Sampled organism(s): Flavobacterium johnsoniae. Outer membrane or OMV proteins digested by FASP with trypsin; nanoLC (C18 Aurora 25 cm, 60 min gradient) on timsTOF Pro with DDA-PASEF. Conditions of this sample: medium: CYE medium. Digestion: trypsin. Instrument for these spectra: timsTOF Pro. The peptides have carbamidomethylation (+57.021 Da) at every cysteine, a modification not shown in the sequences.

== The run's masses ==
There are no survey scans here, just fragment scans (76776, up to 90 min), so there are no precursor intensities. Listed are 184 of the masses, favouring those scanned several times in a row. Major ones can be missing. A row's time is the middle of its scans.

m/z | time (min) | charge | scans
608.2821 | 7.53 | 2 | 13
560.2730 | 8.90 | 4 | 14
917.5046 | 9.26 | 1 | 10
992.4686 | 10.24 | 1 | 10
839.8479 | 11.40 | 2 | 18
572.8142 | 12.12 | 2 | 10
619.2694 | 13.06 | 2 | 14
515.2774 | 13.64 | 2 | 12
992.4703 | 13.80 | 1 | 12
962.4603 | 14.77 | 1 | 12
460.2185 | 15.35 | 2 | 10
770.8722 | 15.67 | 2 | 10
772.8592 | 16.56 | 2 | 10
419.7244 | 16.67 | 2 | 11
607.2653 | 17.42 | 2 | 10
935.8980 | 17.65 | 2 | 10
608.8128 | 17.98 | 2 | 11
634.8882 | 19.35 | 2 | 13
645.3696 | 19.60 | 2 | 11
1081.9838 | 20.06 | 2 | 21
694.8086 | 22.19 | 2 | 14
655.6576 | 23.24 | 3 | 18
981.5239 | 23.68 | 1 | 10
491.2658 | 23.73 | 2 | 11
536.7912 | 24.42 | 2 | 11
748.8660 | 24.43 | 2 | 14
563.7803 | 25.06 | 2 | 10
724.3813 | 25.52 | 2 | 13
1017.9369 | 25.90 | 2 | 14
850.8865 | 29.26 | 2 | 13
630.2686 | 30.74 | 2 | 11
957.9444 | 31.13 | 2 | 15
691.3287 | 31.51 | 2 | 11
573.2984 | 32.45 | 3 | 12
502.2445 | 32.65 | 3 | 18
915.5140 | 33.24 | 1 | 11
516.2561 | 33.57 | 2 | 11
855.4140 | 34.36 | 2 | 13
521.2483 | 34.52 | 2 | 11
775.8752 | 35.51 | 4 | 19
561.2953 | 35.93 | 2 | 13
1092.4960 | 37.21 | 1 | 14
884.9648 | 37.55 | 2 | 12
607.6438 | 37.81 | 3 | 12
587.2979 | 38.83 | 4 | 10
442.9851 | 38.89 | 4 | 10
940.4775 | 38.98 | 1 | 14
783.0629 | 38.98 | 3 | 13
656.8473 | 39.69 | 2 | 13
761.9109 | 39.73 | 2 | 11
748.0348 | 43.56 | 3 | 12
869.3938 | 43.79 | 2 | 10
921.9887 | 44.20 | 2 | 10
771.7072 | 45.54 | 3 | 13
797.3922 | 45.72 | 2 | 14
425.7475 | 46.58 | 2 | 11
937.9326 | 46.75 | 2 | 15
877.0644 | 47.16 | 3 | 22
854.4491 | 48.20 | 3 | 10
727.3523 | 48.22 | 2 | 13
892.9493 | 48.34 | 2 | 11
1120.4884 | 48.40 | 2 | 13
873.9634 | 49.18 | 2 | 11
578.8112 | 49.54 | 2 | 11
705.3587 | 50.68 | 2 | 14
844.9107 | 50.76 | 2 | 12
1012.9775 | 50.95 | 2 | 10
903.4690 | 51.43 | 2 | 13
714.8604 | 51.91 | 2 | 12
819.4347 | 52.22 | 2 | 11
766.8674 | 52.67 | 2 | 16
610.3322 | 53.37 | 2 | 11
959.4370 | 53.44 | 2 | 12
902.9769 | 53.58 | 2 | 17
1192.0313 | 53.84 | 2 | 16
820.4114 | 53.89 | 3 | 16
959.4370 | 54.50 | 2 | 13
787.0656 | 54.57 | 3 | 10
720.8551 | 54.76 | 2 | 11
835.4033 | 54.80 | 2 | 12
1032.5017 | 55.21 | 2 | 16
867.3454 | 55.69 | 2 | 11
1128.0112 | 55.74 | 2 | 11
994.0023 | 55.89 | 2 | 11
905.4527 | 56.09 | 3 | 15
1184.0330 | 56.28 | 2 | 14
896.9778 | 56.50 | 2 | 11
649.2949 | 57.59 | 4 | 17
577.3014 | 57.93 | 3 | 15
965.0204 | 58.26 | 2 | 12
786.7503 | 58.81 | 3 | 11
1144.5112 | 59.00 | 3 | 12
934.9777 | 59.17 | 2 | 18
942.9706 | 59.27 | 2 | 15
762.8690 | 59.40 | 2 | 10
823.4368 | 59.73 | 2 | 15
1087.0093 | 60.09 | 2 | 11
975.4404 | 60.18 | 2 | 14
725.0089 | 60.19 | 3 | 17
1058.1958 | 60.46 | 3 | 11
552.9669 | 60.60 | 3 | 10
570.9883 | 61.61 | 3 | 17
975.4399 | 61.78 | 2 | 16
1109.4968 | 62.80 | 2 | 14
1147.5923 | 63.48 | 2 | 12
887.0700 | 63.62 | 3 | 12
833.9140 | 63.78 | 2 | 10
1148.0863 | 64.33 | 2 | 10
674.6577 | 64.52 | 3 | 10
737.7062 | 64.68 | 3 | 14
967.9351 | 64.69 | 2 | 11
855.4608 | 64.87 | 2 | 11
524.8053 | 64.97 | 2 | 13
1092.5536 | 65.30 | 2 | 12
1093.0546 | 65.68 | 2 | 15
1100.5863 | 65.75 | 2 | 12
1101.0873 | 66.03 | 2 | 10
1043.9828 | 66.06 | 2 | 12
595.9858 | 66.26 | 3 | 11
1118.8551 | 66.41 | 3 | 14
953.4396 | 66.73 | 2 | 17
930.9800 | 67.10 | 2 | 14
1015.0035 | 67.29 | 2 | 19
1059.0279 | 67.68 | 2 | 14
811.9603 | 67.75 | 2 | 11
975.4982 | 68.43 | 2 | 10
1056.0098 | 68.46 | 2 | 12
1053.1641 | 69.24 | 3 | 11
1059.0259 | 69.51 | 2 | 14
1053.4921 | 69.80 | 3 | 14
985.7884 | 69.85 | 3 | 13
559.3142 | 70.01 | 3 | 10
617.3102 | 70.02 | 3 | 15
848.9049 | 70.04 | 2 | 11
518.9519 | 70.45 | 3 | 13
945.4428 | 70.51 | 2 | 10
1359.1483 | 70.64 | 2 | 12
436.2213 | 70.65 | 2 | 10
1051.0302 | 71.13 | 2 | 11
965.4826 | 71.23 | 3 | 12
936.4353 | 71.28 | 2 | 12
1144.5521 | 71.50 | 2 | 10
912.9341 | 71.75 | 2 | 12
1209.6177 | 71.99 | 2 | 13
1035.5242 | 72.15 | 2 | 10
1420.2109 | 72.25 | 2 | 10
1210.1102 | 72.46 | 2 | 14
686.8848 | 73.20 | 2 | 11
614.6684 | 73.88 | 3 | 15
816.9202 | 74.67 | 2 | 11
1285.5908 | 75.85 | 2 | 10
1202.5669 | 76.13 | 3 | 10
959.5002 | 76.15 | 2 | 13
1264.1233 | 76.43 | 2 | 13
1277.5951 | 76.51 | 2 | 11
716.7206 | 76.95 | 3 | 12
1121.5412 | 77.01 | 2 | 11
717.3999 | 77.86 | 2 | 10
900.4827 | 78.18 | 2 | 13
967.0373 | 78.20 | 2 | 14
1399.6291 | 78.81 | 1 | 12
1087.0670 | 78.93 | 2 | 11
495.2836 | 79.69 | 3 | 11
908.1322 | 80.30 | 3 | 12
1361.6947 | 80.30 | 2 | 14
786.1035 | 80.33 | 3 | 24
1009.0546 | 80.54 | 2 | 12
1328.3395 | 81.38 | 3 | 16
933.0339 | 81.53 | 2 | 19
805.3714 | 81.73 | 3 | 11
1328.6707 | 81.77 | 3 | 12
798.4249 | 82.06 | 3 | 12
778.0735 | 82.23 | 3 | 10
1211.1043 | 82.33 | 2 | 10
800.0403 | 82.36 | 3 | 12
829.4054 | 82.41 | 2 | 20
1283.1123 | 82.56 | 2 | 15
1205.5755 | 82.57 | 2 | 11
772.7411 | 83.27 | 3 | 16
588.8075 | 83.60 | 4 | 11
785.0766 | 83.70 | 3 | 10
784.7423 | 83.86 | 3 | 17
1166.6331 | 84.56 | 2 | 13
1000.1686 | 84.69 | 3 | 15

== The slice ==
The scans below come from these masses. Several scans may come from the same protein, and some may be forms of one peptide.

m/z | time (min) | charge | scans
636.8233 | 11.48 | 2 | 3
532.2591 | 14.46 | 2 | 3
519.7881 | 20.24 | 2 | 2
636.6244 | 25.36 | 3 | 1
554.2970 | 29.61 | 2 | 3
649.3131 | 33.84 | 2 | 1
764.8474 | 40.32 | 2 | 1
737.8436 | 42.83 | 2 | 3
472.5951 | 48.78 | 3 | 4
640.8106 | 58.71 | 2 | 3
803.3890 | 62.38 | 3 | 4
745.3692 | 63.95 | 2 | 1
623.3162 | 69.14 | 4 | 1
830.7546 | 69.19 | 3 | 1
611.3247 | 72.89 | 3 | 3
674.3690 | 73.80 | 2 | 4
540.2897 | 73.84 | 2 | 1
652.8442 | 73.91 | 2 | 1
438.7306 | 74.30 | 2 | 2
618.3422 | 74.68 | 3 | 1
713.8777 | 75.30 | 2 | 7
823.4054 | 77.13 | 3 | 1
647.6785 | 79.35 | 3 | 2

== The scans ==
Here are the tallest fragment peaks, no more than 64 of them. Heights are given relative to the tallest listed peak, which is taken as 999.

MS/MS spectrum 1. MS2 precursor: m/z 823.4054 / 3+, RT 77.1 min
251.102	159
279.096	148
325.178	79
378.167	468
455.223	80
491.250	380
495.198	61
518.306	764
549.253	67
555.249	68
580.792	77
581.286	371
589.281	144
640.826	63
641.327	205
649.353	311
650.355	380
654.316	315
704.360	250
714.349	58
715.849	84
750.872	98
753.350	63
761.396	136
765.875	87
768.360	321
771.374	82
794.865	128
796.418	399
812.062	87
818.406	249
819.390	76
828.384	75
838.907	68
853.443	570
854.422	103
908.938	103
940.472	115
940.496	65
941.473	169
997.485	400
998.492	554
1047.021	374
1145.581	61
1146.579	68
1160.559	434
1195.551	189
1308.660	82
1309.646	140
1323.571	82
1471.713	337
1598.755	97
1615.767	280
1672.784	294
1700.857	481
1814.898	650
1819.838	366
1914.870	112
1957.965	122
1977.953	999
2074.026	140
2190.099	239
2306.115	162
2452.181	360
Interpretation: YDVLYNPDKSLYGSGFMPFVR
Estimated probability: 99%
Fragment ions:
y4 518.306
y5 649.353
y5 2+ 325.178
y6 796.418
y7 853.443
y8 940.472
y9 997.485
y10 1160.559
y10 2+ 580.792
y15 1700.857
y16 1814.898
y17 1977.953
y19 2190.099
b2 279.096
b3 378.167
b4 491.250
b5 654.316
b6 768.360
b10 1195.551
b11 1308.660
b12 1471.713
b14 1615.767
b15 1672.784
b16 1819.838
y18-NH3 2074.026
b10-H2O 2+ 589.281
b14-NH3 1598.755
b15-NH3 2+ 828.384
a2 251.102
internal NPDK 455.223
internal PDKSLY 704.360

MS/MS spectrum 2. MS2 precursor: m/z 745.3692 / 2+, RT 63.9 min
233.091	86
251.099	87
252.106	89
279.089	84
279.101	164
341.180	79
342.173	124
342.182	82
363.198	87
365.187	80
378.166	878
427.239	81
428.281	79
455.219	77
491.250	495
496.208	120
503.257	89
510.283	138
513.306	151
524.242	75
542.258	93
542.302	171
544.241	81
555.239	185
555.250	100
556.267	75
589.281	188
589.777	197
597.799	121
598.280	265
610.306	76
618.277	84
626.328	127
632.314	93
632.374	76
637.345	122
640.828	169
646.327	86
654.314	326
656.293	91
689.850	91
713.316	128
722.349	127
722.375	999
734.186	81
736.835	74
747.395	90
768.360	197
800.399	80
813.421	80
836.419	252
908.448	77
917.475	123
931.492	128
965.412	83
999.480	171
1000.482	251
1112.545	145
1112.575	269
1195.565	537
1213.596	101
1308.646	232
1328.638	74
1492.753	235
Against scan 1, this peptide measures about 978.47 Da lighter. The peaks in common include scan 1's b2, b3, b4, b5, b6, b10 and b11. Shifted by that mass: scan 1's y15 to 722.375 (y6 here), y16 to 836.419 (y7 here), y17 to 999.480 (y8 here).
Interpretation: YDVLYNPDKSLY
Estimated probability: 99%
Fragment ions:
y6 722.375
y7 836.419
y8 999.480
y9 1112.575
b2 279.101
b3 378.166
b4 491.250
b5 654.314
b6 768.360
b10 1195.565
b10 2+ 598.280
b11 1308.646
y10-NH3 2+ 597.799
b10-H2O 2+ 589.281
b10-NH3 2+ 589.777
a2 251.099
internal PDK 341.180

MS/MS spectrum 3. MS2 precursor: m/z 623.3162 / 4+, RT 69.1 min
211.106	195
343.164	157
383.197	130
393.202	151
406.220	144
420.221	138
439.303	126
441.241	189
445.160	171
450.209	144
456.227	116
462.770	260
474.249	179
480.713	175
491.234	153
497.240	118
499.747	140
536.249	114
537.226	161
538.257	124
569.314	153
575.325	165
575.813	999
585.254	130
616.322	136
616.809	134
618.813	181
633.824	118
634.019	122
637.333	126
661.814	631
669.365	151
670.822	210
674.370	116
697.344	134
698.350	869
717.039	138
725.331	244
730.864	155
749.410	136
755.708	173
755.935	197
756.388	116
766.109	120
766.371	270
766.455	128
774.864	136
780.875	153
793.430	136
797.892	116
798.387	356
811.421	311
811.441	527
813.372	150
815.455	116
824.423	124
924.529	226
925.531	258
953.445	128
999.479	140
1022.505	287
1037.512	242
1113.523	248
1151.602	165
Interpretation: QVDPNKTLDDVDPELLEMYKK
Estimated probability: 90%
Fragment ions:
y4 569.314
y5 698.350
y6 811.441
y6 2+ 406.220
y7 924.529
y7 2+ 462.770
y9 2+ 575.813
y13 2+ 797.892
b3 343.164
b12 2+ 670.822
y6-H2O 793.430
b2-NH3 211.106
b5-H2O 536.249
b5-NH3 537.226
b7-NH3 766.371
b7-H2O 2+ 383.197
b12-H2O 2+ 661.814
b14-H2O 2+ 774.864
precursor-H2O 4+ 618.813
internal DDVD 445.160
y7 M+1 925.531

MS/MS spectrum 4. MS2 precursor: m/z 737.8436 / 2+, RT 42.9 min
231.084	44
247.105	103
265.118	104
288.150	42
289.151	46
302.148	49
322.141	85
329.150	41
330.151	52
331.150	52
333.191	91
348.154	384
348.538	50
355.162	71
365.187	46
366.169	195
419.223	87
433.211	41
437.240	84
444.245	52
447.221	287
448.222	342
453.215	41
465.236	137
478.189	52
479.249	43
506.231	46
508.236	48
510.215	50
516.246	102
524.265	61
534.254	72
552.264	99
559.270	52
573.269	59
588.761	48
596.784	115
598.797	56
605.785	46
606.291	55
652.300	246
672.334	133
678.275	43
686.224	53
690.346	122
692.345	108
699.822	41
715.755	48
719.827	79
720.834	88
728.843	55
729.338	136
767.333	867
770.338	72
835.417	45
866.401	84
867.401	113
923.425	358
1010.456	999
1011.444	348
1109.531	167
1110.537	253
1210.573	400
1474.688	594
Interpretation: YTTVSGVDGFDGTR
Estimated probability: 99%
Fragment ions:
y3 333.191
y4 448.222
y6 652.300
y7 767.333
y8 866.401
y9 923.425
y10 1010.456
y11 1109.531
y12 1210.573
y12 2+ 605.785
b2 265.118
b3 366.169
b4 465.236
b5 552.264
y9-H2O 2+ 453.215
y12-H2O 2+ 596.784
b2-H2O 247.105
b3-H2O 348.154
b4-H2O 447.221
b5-H2O 534.254
b7-H2O 690.346
a4 437.240
precursor-H2O 2+ 728.843
precursor-NH3 2+ 729.338
precursor 1474.688
y12 2+ M+1 606.291

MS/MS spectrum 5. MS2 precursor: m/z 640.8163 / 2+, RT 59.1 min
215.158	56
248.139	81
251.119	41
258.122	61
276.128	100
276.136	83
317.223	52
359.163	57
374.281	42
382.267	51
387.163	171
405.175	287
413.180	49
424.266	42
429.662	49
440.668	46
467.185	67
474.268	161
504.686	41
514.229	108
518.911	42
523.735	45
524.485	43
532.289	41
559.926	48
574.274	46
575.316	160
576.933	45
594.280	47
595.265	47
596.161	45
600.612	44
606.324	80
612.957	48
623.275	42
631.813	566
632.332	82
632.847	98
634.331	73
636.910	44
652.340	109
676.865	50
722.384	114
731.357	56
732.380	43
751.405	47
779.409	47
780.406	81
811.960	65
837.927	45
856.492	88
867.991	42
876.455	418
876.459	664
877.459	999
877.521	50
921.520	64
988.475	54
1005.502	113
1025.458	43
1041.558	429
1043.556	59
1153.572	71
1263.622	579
Interpretation: QFEPGFTLGER
Estimated probability: 99%
Fragment ions:
y4 474.268
y5 575.316
y6 722.384
y7 779.409
y8 876.459
y9 1005.502
b2 276.136
b3 405.175
y9-NH3 988.475
b2-H2O 258.122
b3-H2O 387.163
a2 248.139
precursor-H2O 2+ 631.813

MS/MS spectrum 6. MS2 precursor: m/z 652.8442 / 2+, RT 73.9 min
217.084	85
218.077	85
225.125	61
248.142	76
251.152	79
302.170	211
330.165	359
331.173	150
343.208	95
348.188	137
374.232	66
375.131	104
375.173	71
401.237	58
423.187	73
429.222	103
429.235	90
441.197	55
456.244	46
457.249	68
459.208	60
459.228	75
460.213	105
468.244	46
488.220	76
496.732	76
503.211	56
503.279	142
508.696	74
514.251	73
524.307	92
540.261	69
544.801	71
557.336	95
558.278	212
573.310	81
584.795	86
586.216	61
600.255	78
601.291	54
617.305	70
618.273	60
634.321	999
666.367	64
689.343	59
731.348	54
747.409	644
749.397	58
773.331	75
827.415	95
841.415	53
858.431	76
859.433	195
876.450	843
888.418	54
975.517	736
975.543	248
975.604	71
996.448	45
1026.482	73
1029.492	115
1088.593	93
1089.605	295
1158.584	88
Interpretation: SELVEIMENIK
Estimated probability: 99%
Fragment ions:
y3 374.232
y4 503.279
y5 634.321
y6 747.409
y7 876.450
y8 975.517
y9 1088.593
y9 2+ 544.801
b2 217.084
b3 330.165
b4 429.235
b5 558.278
b10 1158.584
y5-NH3 617.305
y7-H2O 858.431
y7-NH3 859.433
b5-H2O 540.261
a3 302.170
a4 401.237
internal MEN 375.131
internal IMEN 488.220

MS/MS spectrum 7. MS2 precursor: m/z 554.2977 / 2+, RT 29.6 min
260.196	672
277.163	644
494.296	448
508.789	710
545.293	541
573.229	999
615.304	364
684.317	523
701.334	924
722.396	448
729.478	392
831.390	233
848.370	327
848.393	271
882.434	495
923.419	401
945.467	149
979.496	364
Interpretation: KPCEVSFIK
Estimated probability: 99%
Fragment ions:
y2 260.196
y4 494.296
y6 722.396
y7 882.434
y8 979.496
b6 701.334
b7 848.393
precursor-H2O 2+ 545.293
internal PCEVS 573.229

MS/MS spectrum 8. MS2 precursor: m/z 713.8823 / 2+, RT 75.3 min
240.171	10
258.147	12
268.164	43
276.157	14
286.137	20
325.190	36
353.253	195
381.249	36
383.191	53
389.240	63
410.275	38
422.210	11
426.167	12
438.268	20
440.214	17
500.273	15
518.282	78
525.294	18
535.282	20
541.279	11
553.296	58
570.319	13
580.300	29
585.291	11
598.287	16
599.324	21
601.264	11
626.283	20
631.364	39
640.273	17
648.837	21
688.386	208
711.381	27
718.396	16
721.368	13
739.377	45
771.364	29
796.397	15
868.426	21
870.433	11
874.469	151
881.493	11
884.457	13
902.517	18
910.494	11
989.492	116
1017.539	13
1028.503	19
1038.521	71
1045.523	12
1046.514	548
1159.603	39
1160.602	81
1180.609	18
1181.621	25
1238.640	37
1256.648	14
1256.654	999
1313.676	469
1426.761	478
Interpretation: LGPIGDWGLEIEK
Estimated probability: 99%
Fragment ions:
y2 276.157
y3 389.240
y4 518.282
y5 631.364
y6 688.386
y7 874.469
y8 989.492
y9 1046.514
y10 1159.603
y10 2+ 580.300
y11 1256.654
y12 1313.676
b3 268.164
b4 381.249
b5 438.268
b6 553.296
b7 739.377
b8 796.397
b10 1038.521
y2-H2O 258.147
y4-H2O 500.273
y9-H2O 1028.503
y11-H2O 1238.640
y12-NH3 2+ 648.837
b6-H2O 535.282
b7-H2O 721.368
a3 240.171
a4 353.253
a5 410.275
a7 711.381
precursor 1426.761
internal IGD 286.137
internal PIGD 383.191
Probably co-isolated: VFYDAIDIIETK, charge 2, m/z 713.88; its peaks: y6 718.396, y8 902.517, y9 1017.539, y10 1180.609

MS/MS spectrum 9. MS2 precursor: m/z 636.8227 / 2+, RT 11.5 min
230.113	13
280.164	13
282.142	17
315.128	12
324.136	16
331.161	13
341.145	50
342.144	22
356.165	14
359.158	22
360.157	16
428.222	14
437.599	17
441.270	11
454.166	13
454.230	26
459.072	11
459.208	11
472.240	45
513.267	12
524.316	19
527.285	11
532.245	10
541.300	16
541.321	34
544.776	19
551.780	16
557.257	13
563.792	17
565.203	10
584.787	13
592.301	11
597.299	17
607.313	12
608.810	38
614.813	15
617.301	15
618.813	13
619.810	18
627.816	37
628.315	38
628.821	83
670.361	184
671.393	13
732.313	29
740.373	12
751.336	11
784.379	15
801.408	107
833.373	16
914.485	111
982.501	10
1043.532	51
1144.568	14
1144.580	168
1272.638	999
Interpretation: GATELMETHKR
Estimated probability: 99%
Fragment ions:
y4 541.321
y5 670.361
y6 801.408
y7 914.485
y8 1043.532
y9 1144.580
b3 230.113
b4 359.158
b5 472.240
b7 732.313
b8 833.373
y6-NH3 784.379
y8-H2O 2+ 513.267
y9-H2O 2+ 563.792
b4-H2O 341.145
b5-H2O 454.230
a4 331.161
precursor-H2O 2+ 627.816
precursor-NH3 2+ 628.315
precursor 1272.638

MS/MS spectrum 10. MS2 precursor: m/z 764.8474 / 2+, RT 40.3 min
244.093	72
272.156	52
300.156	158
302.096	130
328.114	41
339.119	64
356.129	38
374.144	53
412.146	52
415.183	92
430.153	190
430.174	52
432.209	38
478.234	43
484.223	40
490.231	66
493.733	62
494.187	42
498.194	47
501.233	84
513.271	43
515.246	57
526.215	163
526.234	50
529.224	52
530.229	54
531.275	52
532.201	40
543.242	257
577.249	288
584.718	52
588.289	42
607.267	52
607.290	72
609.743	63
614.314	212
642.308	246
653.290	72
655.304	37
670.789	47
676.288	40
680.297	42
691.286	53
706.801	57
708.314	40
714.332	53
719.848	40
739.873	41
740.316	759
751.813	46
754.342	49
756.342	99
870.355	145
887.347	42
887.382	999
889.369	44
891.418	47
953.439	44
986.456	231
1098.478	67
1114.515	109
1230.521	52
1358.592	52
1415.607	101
Interpretation: IGEDQVFYCNQR
Estimated probability: 99%
Fragment ions:
y4 577.249
y5 740.316
y6 887.382
y7 986.456
y7 2+ 493.733
y8 1114.515
y10 1358.592
y11 1415.607
y11 2+ 708.314
b3 300.156
b4 415.183
b5 543.242
b6 642.308
y6-NH3 870.355
y10-H2O 2+ 670.789
b5-NH3 526.215
a3 272.156
a5 515.246
a6 614.314
precursor-NH3 2+ 756.342
internal DQ 244.093
internal DQVF 490.231

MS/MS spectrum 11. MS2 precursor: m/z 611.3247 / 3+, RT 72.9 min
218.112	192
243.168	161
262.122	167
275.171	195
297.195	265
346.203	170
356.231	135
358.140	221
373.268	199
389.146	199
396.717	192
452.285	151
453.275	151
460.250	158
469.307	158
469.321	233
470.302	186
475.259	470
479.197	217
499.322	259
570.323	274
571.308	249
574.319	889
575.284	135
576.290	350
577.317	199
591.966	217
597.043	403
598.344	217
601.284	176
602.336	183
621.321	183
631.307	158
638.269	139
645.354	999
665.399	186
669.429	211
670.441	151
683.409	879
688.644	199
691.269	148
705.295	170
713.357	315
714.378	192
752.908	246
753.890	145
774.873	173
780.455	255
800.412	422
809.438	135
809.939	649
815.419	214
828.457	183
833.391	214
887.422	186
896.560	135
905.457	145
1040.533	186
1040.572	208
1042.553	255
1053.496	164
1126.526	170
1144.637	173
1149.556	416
Interpretation: DVLNKLPMEFAVEAQK
Estimated probability: 99%
Fragment ions:
y2 275.171
y3 346.203
y4 475.259
y5 574.319
y6 645.354
y7 2+ 396.717
y10 1149.556
y10 2+ 575.284
y13 2+ 752.908
y14 2+ 809.438
b5 570.323
b6 683.409
b7 780.455
b9 1040.533
b6-H2O 665.399
b11-NH3 2+ 621.321
internal LNK 356.231
internal PME 358.140
internal MEFA 479.197

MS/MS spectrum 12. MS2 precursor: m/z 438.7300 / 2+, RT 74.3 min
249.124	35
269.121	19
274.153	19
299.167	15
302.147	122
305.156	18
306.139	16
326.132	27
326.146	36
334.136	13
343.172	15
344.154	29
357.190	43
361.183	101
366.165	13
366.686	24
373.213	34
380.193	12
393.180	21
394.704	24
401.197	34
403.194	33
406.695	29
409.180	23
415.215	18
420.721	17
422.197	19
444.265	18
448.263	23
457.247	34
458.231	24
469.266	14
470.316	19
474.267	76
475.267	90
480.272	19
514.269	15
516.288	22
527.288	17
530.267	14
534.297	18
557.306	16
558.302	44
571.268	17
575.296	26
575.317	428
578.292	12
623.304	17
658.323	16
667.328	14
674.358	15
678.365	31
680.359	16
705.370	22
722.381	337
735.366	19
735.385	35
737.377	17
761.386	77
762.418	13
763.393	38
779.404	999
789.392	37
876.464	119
Against scan 5, the neutral mass is about 404.17 Da lighter. The peaks in common include scan 5's y4, y5, y6 and y7.
Interpretation: PGFTLGER
Estimated probability: 98%
Fragment ions:
y3 361.183
y4 474.267
y5 575.317
y6 722.381
y7 779.404
b3 302.147
b4 403.194
b5 516.288
y3-H2O 343.172
y3-NH3 344.154
y4-NH3 457.247
y5-H2O 557.306
y6-NH3 705.370
y7-H2O 761.386
a3 274.153
internal FT 249.124

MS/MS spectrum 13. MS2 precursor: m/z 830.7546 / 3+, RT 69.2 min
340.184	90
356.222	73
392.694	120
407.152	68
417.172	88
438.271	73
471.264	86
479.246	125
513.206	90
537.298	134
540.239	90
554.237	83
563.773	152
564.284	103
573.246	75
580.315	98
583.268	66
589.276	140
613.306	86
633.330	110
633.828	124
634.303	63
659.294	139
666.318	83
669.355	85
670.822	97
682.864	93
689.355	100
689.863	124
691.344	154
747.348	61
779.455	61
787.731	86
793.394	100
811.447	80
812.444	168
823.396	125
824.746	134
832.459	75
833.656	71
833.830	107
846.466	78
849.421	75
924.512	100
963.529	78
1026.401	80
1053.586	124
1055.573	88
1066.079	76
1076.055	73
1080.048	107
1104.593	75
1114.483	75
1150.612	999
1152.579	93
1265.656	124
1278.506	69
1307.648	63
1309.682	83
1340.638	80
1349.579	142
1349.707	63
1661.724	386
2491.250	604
Same neutral mass as scan 3, in a different charge state and at about the same time. The peaks in common include that scan's b12 2+, y6 and y7.
Interpretation: QVDPNKTLDDVDPELLEMYKK
Estimated probability: 90%
Fragment ions:
y3 438.271
y6 811.447
y7 924.512
y9 1150.612
y10 1265.656
y10 2+ 633.330
y11 2+ 682.864
b10 2+ 563.773
b11 2+ 613.306
b12 1340.638
b12 2+ 670.822
precursor-H2O 3+ 824.746
internal ELL 356.222
internal PNKTLD 669.355
y10 2+ M+1 633.828

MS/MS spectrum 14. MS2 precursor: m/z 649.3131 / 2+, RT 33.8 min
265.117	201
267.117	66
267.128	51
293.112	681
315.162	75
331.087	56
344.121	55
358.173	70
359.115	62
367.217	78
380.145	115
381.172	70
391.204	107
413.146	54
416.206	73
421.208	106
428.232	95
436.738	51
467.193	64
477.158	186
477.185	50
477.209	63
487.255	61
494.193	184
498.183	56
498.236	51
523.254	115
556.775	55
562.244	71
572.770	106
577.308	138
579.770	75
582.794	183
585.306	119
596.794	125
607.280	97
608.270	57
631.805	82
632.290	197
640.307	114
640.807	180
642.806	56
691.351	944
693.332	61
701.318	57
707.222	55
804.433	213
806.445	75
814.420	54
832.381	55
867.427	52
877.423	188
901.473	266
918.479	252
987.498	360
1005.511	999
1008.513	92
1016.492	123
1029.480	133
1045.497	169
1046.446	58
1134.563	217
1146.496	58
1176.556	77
Interpretation: YESNINRPAFS
Estimated probability: 99%
Fragment ions:
y4 421.208
y5 577.308
y6 691.351
y7 804.433
y8 918.479
y9 1005.511
y10 1134.563
b2 293.112
b3 380.145
b4 494.193
b5 607.280
b7 877.423
b9 1045.497
b9 2+ 523.254
b10 2+ 596.794
y9-H2O 987.498
b4-NH3 477.158
a2 265.117
precursor-H2O 2+ 640.307
precursor-NH3 2+ 640.807

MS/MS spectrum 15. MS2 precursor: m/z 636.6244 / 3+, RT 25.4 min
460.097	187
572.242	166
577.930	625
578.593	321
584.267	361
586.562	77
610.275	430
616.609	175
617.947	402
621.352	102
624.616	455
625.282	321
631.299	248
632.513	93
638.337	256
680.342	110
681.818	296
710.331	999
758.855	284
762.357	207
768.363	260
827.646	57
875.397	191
Interpretation: GTTNDGTDDNQDRVPFR
Estimated probability: 90%
Fragment ions:
y10 2+ 631.299
y11 2+ 681.818
y12 2+ 710.331
y15 2+ 875.397
y13-H2O 2+ 758.855

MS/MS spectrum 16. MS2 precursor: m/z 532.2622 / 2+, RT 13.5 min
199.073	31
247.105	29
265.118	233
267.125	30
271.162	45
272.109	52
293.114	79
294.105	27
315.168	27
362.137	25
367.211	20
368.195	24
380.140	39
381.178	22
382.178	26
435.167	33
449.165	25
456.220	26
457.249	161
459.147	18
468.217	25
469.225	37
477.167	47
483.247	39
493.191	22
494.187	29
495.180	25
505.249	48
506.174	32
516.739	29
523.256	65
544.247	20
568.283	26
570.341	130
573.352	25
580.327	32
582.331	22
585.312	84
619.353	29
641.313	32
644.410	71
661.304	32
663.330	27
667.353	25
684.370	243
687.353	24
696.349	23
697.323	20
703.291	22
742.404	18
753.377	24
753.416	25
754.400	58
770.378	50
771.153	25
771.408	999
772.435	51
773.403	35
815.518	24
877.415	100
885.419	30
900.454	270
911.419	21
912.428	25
Relative to scan 14, this peptide measures about 234.10 Da lighter. Recurring here: that scan's b2, b3, b4 and b7. Shifted by that mass: scan 14's y6 to 457.249 (y4 here), y7 to 570.341 (y5 here), y8 to 684.370 (y6 here), y9 to 771.408 (y7 here), y10 to 900.454 (y8 here).
Interpretation: YESNINRPA
Estimated probability: 99%
Fragment ions:
y4 457.249
y5 570.341
y6 684.370
y7 771.408
y8 900.454
b2 293.114
b3 380.140
b4 494.187
b7 877.415
y6-NH3 667.353
b3-H2O 362.137
b4-NH3 477.167
b6-H2O 703.291
a2 265.118
precursor-H2O 2+ 523.256
internal SNI 315.168

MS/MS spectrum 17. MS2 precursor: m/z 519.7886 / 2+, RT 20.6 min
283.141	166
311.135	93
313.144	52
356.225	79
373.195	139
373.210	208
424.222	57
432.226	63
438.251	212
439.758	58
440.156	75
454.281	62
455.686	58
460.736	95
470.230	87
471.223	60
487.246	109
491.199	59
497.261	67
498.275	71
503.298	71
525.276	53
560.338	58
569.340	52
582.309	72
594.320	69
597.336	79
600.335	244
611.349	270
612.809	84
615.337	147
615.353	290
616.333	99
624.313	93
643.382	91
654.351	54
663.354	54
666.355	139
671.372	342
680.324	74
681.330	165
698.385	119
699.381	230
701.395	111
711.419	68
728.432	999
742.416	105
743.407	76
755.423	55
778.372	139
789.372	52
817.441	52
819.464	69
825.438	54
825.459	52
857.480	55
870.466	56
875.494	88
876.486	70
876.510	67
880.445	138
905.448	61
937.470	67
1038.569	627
Interpretation: YFIKNPEK
Estimated probability: 90%
Fragment ions:
y3 373.210
y4 487.246
y5 615.353
y6 728.432
y7 875.494
y7 2+ 438.251
b2 311.135
b3 424.222
b5 666.355
y4-NH3 470.230
y5-H2O 597.336
y7-H2O 857.480
a2 283.141
internal IKN 356.225
internal FIKN 503.298

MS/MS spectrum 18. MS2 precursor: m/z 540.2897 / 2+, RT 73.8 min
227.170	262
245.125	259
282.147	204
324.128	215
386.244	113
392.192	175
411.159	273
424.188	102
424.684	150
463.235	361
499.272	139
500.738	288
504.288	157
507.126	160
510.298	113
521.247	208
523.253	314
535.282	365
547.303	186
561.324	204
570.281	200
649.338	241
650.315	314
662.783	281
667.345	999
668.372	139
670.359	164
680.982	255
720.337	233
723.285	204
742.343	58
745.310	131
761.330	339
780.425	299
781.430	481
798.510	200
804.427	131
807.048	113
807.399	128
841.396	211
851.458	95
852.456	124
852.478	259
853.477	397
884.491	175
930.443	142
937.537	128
Interpretation: EVAIPFFEK
Estimated probability: 99%
Fragment ions:
y4 570.281
y5 667.345
y6 780.425
y7 851.458
b5 510.298
b7 804.427
y5-H2O 649.338
y5-NH3 650.315
b3-H2O 282.147
internal FFE 424.188

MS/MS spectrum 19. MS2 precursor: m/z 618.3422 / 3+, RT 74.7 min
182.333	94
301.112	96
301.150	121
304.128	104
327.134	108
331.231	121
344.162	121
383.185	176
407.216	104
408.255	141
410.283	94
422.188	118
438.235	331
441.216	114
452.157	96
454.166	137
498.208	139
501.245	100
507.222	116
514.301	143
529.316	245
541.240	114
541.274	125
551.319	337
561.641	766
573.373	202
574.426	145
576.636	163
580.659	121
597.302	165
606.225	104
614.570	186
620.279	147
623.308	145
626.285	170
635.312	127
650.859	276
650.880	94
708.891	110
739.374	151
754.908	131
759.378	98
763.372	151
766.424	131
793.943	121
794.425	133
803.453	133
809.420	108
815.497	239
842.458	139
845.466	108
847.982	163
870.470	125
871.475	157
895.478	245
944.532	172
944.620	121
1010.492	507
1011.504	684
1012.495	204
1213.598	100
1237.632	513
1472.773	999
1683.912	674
Against scan 8, the neutral mass is about 426.25 Da heavier. The peaks in common include that scan's b7. Shifted by that mass: that scan's y3 to 815.497 (y7 here), y4 to 944.532 (y8 here), y9 to 1472.773 (y13 here).
Interpretation: LGPIGDWGLEIEKNAIK
Estimated probability: 99%
Fragment ions:
y3 331.231
y5 573.373
y7 815.497
y7 2+ 408.255
y8 944.532
y9 2+ 529.316
y11 2+ 650.859
y13 1472.773
y15 3+ 561.641
y16 2+ 870.470
b7 739.374

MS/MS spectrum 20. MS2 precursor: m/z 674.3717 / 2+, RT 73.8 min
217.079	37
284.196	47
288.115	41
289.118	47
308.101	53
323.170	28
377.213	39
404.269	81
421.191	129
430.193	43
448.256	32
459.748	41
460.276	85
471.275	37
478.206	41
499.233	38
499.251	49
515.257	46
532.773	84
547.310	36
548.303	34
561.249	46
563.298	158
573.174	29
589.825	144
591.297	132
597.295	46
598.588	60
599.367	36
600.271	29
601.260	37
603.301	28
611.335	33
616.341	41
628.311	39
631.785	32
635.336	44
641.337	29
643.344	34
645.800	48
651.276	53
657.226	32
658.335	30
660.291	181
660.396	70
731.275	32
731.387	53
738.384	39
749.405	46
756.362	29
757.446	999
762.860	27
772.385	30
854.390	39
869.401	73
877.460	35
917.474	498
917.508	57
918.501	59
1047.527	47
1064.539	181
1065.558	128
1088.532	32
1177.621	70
Interpretation: GIIFCPISEAIK
Estimated probability: 99%
Fragment ions:
y4 460.276
y5 547.310
y6 660.396
y7 757.446
y8 917.474
y9 1064.539
y9 2+ 532.773
y10 1177.621
b3 284.196
b5 591.297
b10 1088.532
y9-NH3 1047.527
a5 563.298
internal SE 217.079
internal IFC 421.191
internal PISEAI 611.335

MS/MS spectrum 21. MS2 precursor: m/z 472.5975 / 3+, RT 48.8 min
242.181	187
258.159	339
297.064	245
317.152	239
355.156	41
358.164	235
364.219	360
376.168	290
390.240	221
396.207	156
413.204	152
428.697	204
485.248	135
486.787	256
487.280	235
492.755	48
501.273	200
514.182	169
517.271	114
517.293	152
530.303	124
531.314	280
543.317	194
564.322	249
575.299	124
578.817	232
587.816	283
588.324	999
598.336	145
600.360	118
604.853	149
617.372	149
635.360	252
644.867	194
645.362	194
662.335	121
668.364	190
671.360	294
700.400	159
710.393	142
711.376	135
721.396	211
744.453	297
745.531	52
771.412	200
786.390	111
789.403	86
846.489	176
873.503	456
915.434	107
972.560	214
Interpretation: GALDSVEKVQELK
Estimated probability: 99%
Fragment ions:
y4 517.293
y6 744.453
y7 873.503
y8 972.560
y8 2+ 486.787
y9 2+ 530.303
y10 2+ 587.816
y6-NH3 2+ 364.219
y10-H2O 2+ 578.817
y11-H2O 2+ 635.360
y12-NH3 2+ 671.360

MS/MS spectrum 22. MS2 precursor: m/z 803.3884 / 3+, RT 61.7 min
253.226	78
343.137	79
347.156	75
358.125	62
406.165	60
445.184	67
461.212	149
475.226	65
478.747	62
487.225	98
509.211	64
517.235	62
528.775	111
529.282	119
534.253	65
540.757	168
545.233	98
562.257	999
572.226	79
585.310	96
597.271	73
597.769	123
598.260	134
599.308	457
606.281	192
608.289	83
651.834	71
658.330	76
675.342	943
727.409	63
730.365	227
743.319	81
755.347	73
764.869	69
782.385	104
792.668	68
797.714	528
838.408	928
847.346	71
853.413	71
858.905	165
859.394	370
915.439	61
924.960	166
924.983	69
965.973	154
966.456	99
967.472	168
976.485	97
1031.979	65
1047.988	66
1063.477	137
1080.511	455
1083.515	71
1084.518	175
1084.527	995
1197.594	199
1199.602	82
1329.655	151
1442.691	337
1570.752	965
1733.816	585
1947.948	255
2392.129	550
Interpretation: IVLRDENDELMNQYLTNN[+0.9840]GR
Estimated probability: 85%
Other contenders: IVLRDENDELMNQYLTN[+0.9840]NGR (confidence 5%)
Fragment ions for the first candidate:
y4 461.212
y5 562.257
y6 675.342
y7 838.408
y8 966.456
y9 1080.511
y9 2+ 540.757
y10 2+ 606.281
b9 1084.527
b10 2+ 599.308
b12 1442.691
b13 1570.752
b14 1733.816
b16 1947.948
y5-NH3 545.233
y8-NH3 2+ 475.226
y9-NH3 1063.477
y10-H2O 2+ 597.271
y10-NH3 2+ 597.769
b9-NH3 2+ 534.253
b14-NH3 2+ 858.905
b15-NH3 2+ 915.439
b16-NH3 2+ 965.973
precursor-NH3 3+ 797.714

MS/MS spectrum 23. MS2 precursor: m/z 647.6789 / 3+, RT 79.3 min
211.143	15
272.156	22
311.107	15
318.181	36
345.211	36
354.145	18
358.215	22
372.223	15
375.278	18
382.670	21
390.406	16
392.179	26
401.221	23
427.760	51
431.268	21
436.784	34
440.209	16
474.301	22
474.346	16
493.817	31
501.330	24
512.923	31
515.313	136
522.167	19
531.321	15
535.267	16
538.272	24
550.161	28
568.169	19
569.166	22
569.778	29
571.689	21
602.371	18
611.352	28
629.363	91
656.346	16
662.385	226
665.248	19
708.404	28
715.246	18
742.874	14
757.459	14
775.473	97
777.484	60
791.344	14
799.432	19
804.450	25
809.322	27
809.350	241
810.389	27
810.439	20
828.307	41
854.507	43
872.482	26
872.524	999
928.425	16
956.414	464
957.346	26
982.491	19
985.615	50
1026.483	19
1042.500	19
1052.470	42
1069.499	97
Interpretation: KIECDYFIPLFGLTPK
Estimated probability: 90%
Fragment ions:
y3 345.211
y5 515.313
y6 662.385
y7 775.473
y8 872.524
y9 985.615
b6 809.350
b7 956.414
b8 1069.499
y7-H2O 757.459
y8-H2O 854.507
y8-H2O 2+ 427.760
b6-H2O 791.344
b8-NH3 1052.470
a7 928.425
internal IP 211.143
internal LFG 318.181
internal ECDY 568.169
internal PLFGLT 629.363

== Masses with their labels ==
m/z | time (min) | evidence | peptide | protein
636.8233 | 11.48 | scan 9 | GATELMETHKR | Thioredoxin family protein (A5FMG8)
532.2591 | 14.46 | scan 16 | YESNINRPA | Alpha-ketoglutarate decarboxylase (A0A1M5H4P3)
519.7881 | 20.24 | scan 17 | YFIKNPEK | Fjoh_1507
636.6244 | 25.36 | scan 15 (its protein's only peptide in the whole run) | GTTNDGTDDNQDRVPFR | ATP-binding protein (A5FCF9) (rests on one peptide)
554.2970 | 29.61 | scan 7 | KPCEVSFIK | Hypoxanthine phosphoribosyltransferase (A5FMV8)
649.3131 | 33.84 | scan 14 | YESNINRPAFS | Alpha-ketoglutarate decarboxylase (A0A1M5H4P3)
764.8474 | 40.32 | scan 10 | IGEDQVFYCNQR | Iron-regulated ABC transporter membrane component SufB (A0A1M6Q7D5)
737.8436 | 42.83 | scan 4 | YTTVSGVDGFDGTR | Fjoh_1507
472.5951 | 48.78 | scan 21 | GALDSVEKVQELK | Fjoh_1507
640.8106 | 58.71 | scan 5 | QFEPGFTLGER | Fjoh_1507
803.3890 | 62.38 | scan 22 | IVLRDENDELMNQYLTNN[+0.9840]GR (site uncertain) | Thioredoxin family protein (A5FMG8)
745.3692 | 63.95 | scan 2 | YDVLYNPDKSLY | Alpha-ketoglutarate decarboxylase (A0A1M5H4P3)
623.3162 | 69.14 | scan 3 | QVDPNKTLDDVDPELLEMYKK | Iron-regulated ABC transporter membrane component SufB (A0A1M6Q7D5)
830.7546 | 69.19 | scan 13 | QVDPNKTLDDVDPELLEMYKK | Iron-regulated ABC transporter membrane component SufB (A0A1M6Q7D5)
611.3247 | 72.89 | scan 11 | DVLNKLPMEFAVEAQK | Iron-regulated ABC transporter membrane component SufB (A0A1M6Q7D5)
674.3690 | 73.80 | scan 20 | GIIFCPISEAIK | Iron-regulated ABC transporter membrane component SufB (A0A1M6Q7D5)
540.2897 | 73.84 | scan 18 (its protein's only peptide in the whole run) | EVAIPFFEK | DUF4304 domain-containing protein (A5FDR9) (rests on one peptide)
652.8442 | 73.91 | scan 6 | SELVEIMENIK | Thioredoxin family protein (A5FMG8)
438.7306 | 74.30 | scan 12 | PGFTLGER | Fjoh_1507
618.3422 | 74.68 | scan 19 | LGPIGDWGLEIEKNAIK | Fjoh_1507
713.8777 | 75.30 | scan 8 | LGPIGDWGLEIEK | Fjoh_1507
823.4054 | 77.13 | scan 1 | YDVLYNPDKSLYGSGFMPFVR | Alpha-ketoglutarate decarboxylase (A0A1M5H4P3)
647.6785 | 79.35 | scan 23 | KIECDYFIPLFGLTPK | Fjoh_1507

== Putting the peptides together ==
- Scans 1, 2, 14 and 16: 4 peptides of Alpha-ketoglutarate decarboxylase (SAMN05444388_101693, A0A1M5H4P3). These scans cover residues 125-135 and 160-180 of its 183 residues.
- Scans 3, 10, 11, 13 and 20: 4 peptides of Iron-regulated ABC transporter membrane component SufB (SAMN05444388_101759, A0A1M6Q7D5). These scans cover residues 93-113, 150-161, 427-438 and 456-471 of its 482 residues.
- Scans 4, 5, 8, 12, 17, 19, 21 and 23: 8 peptides of Ferredoxin--NADP reductase (Fjoh_1507, A5FJT9). These scans cover residues 75-85, 141-148, 188-200, 235-267 and 325-338 of its 350 residues.
- Scans 6, 9 and 22: 3 peptides of Thioredoxin family protein (Fjoh_0571, A5FMG8). These scans cover residues 110-129, 154-164 and 191-201 of its 205 residues.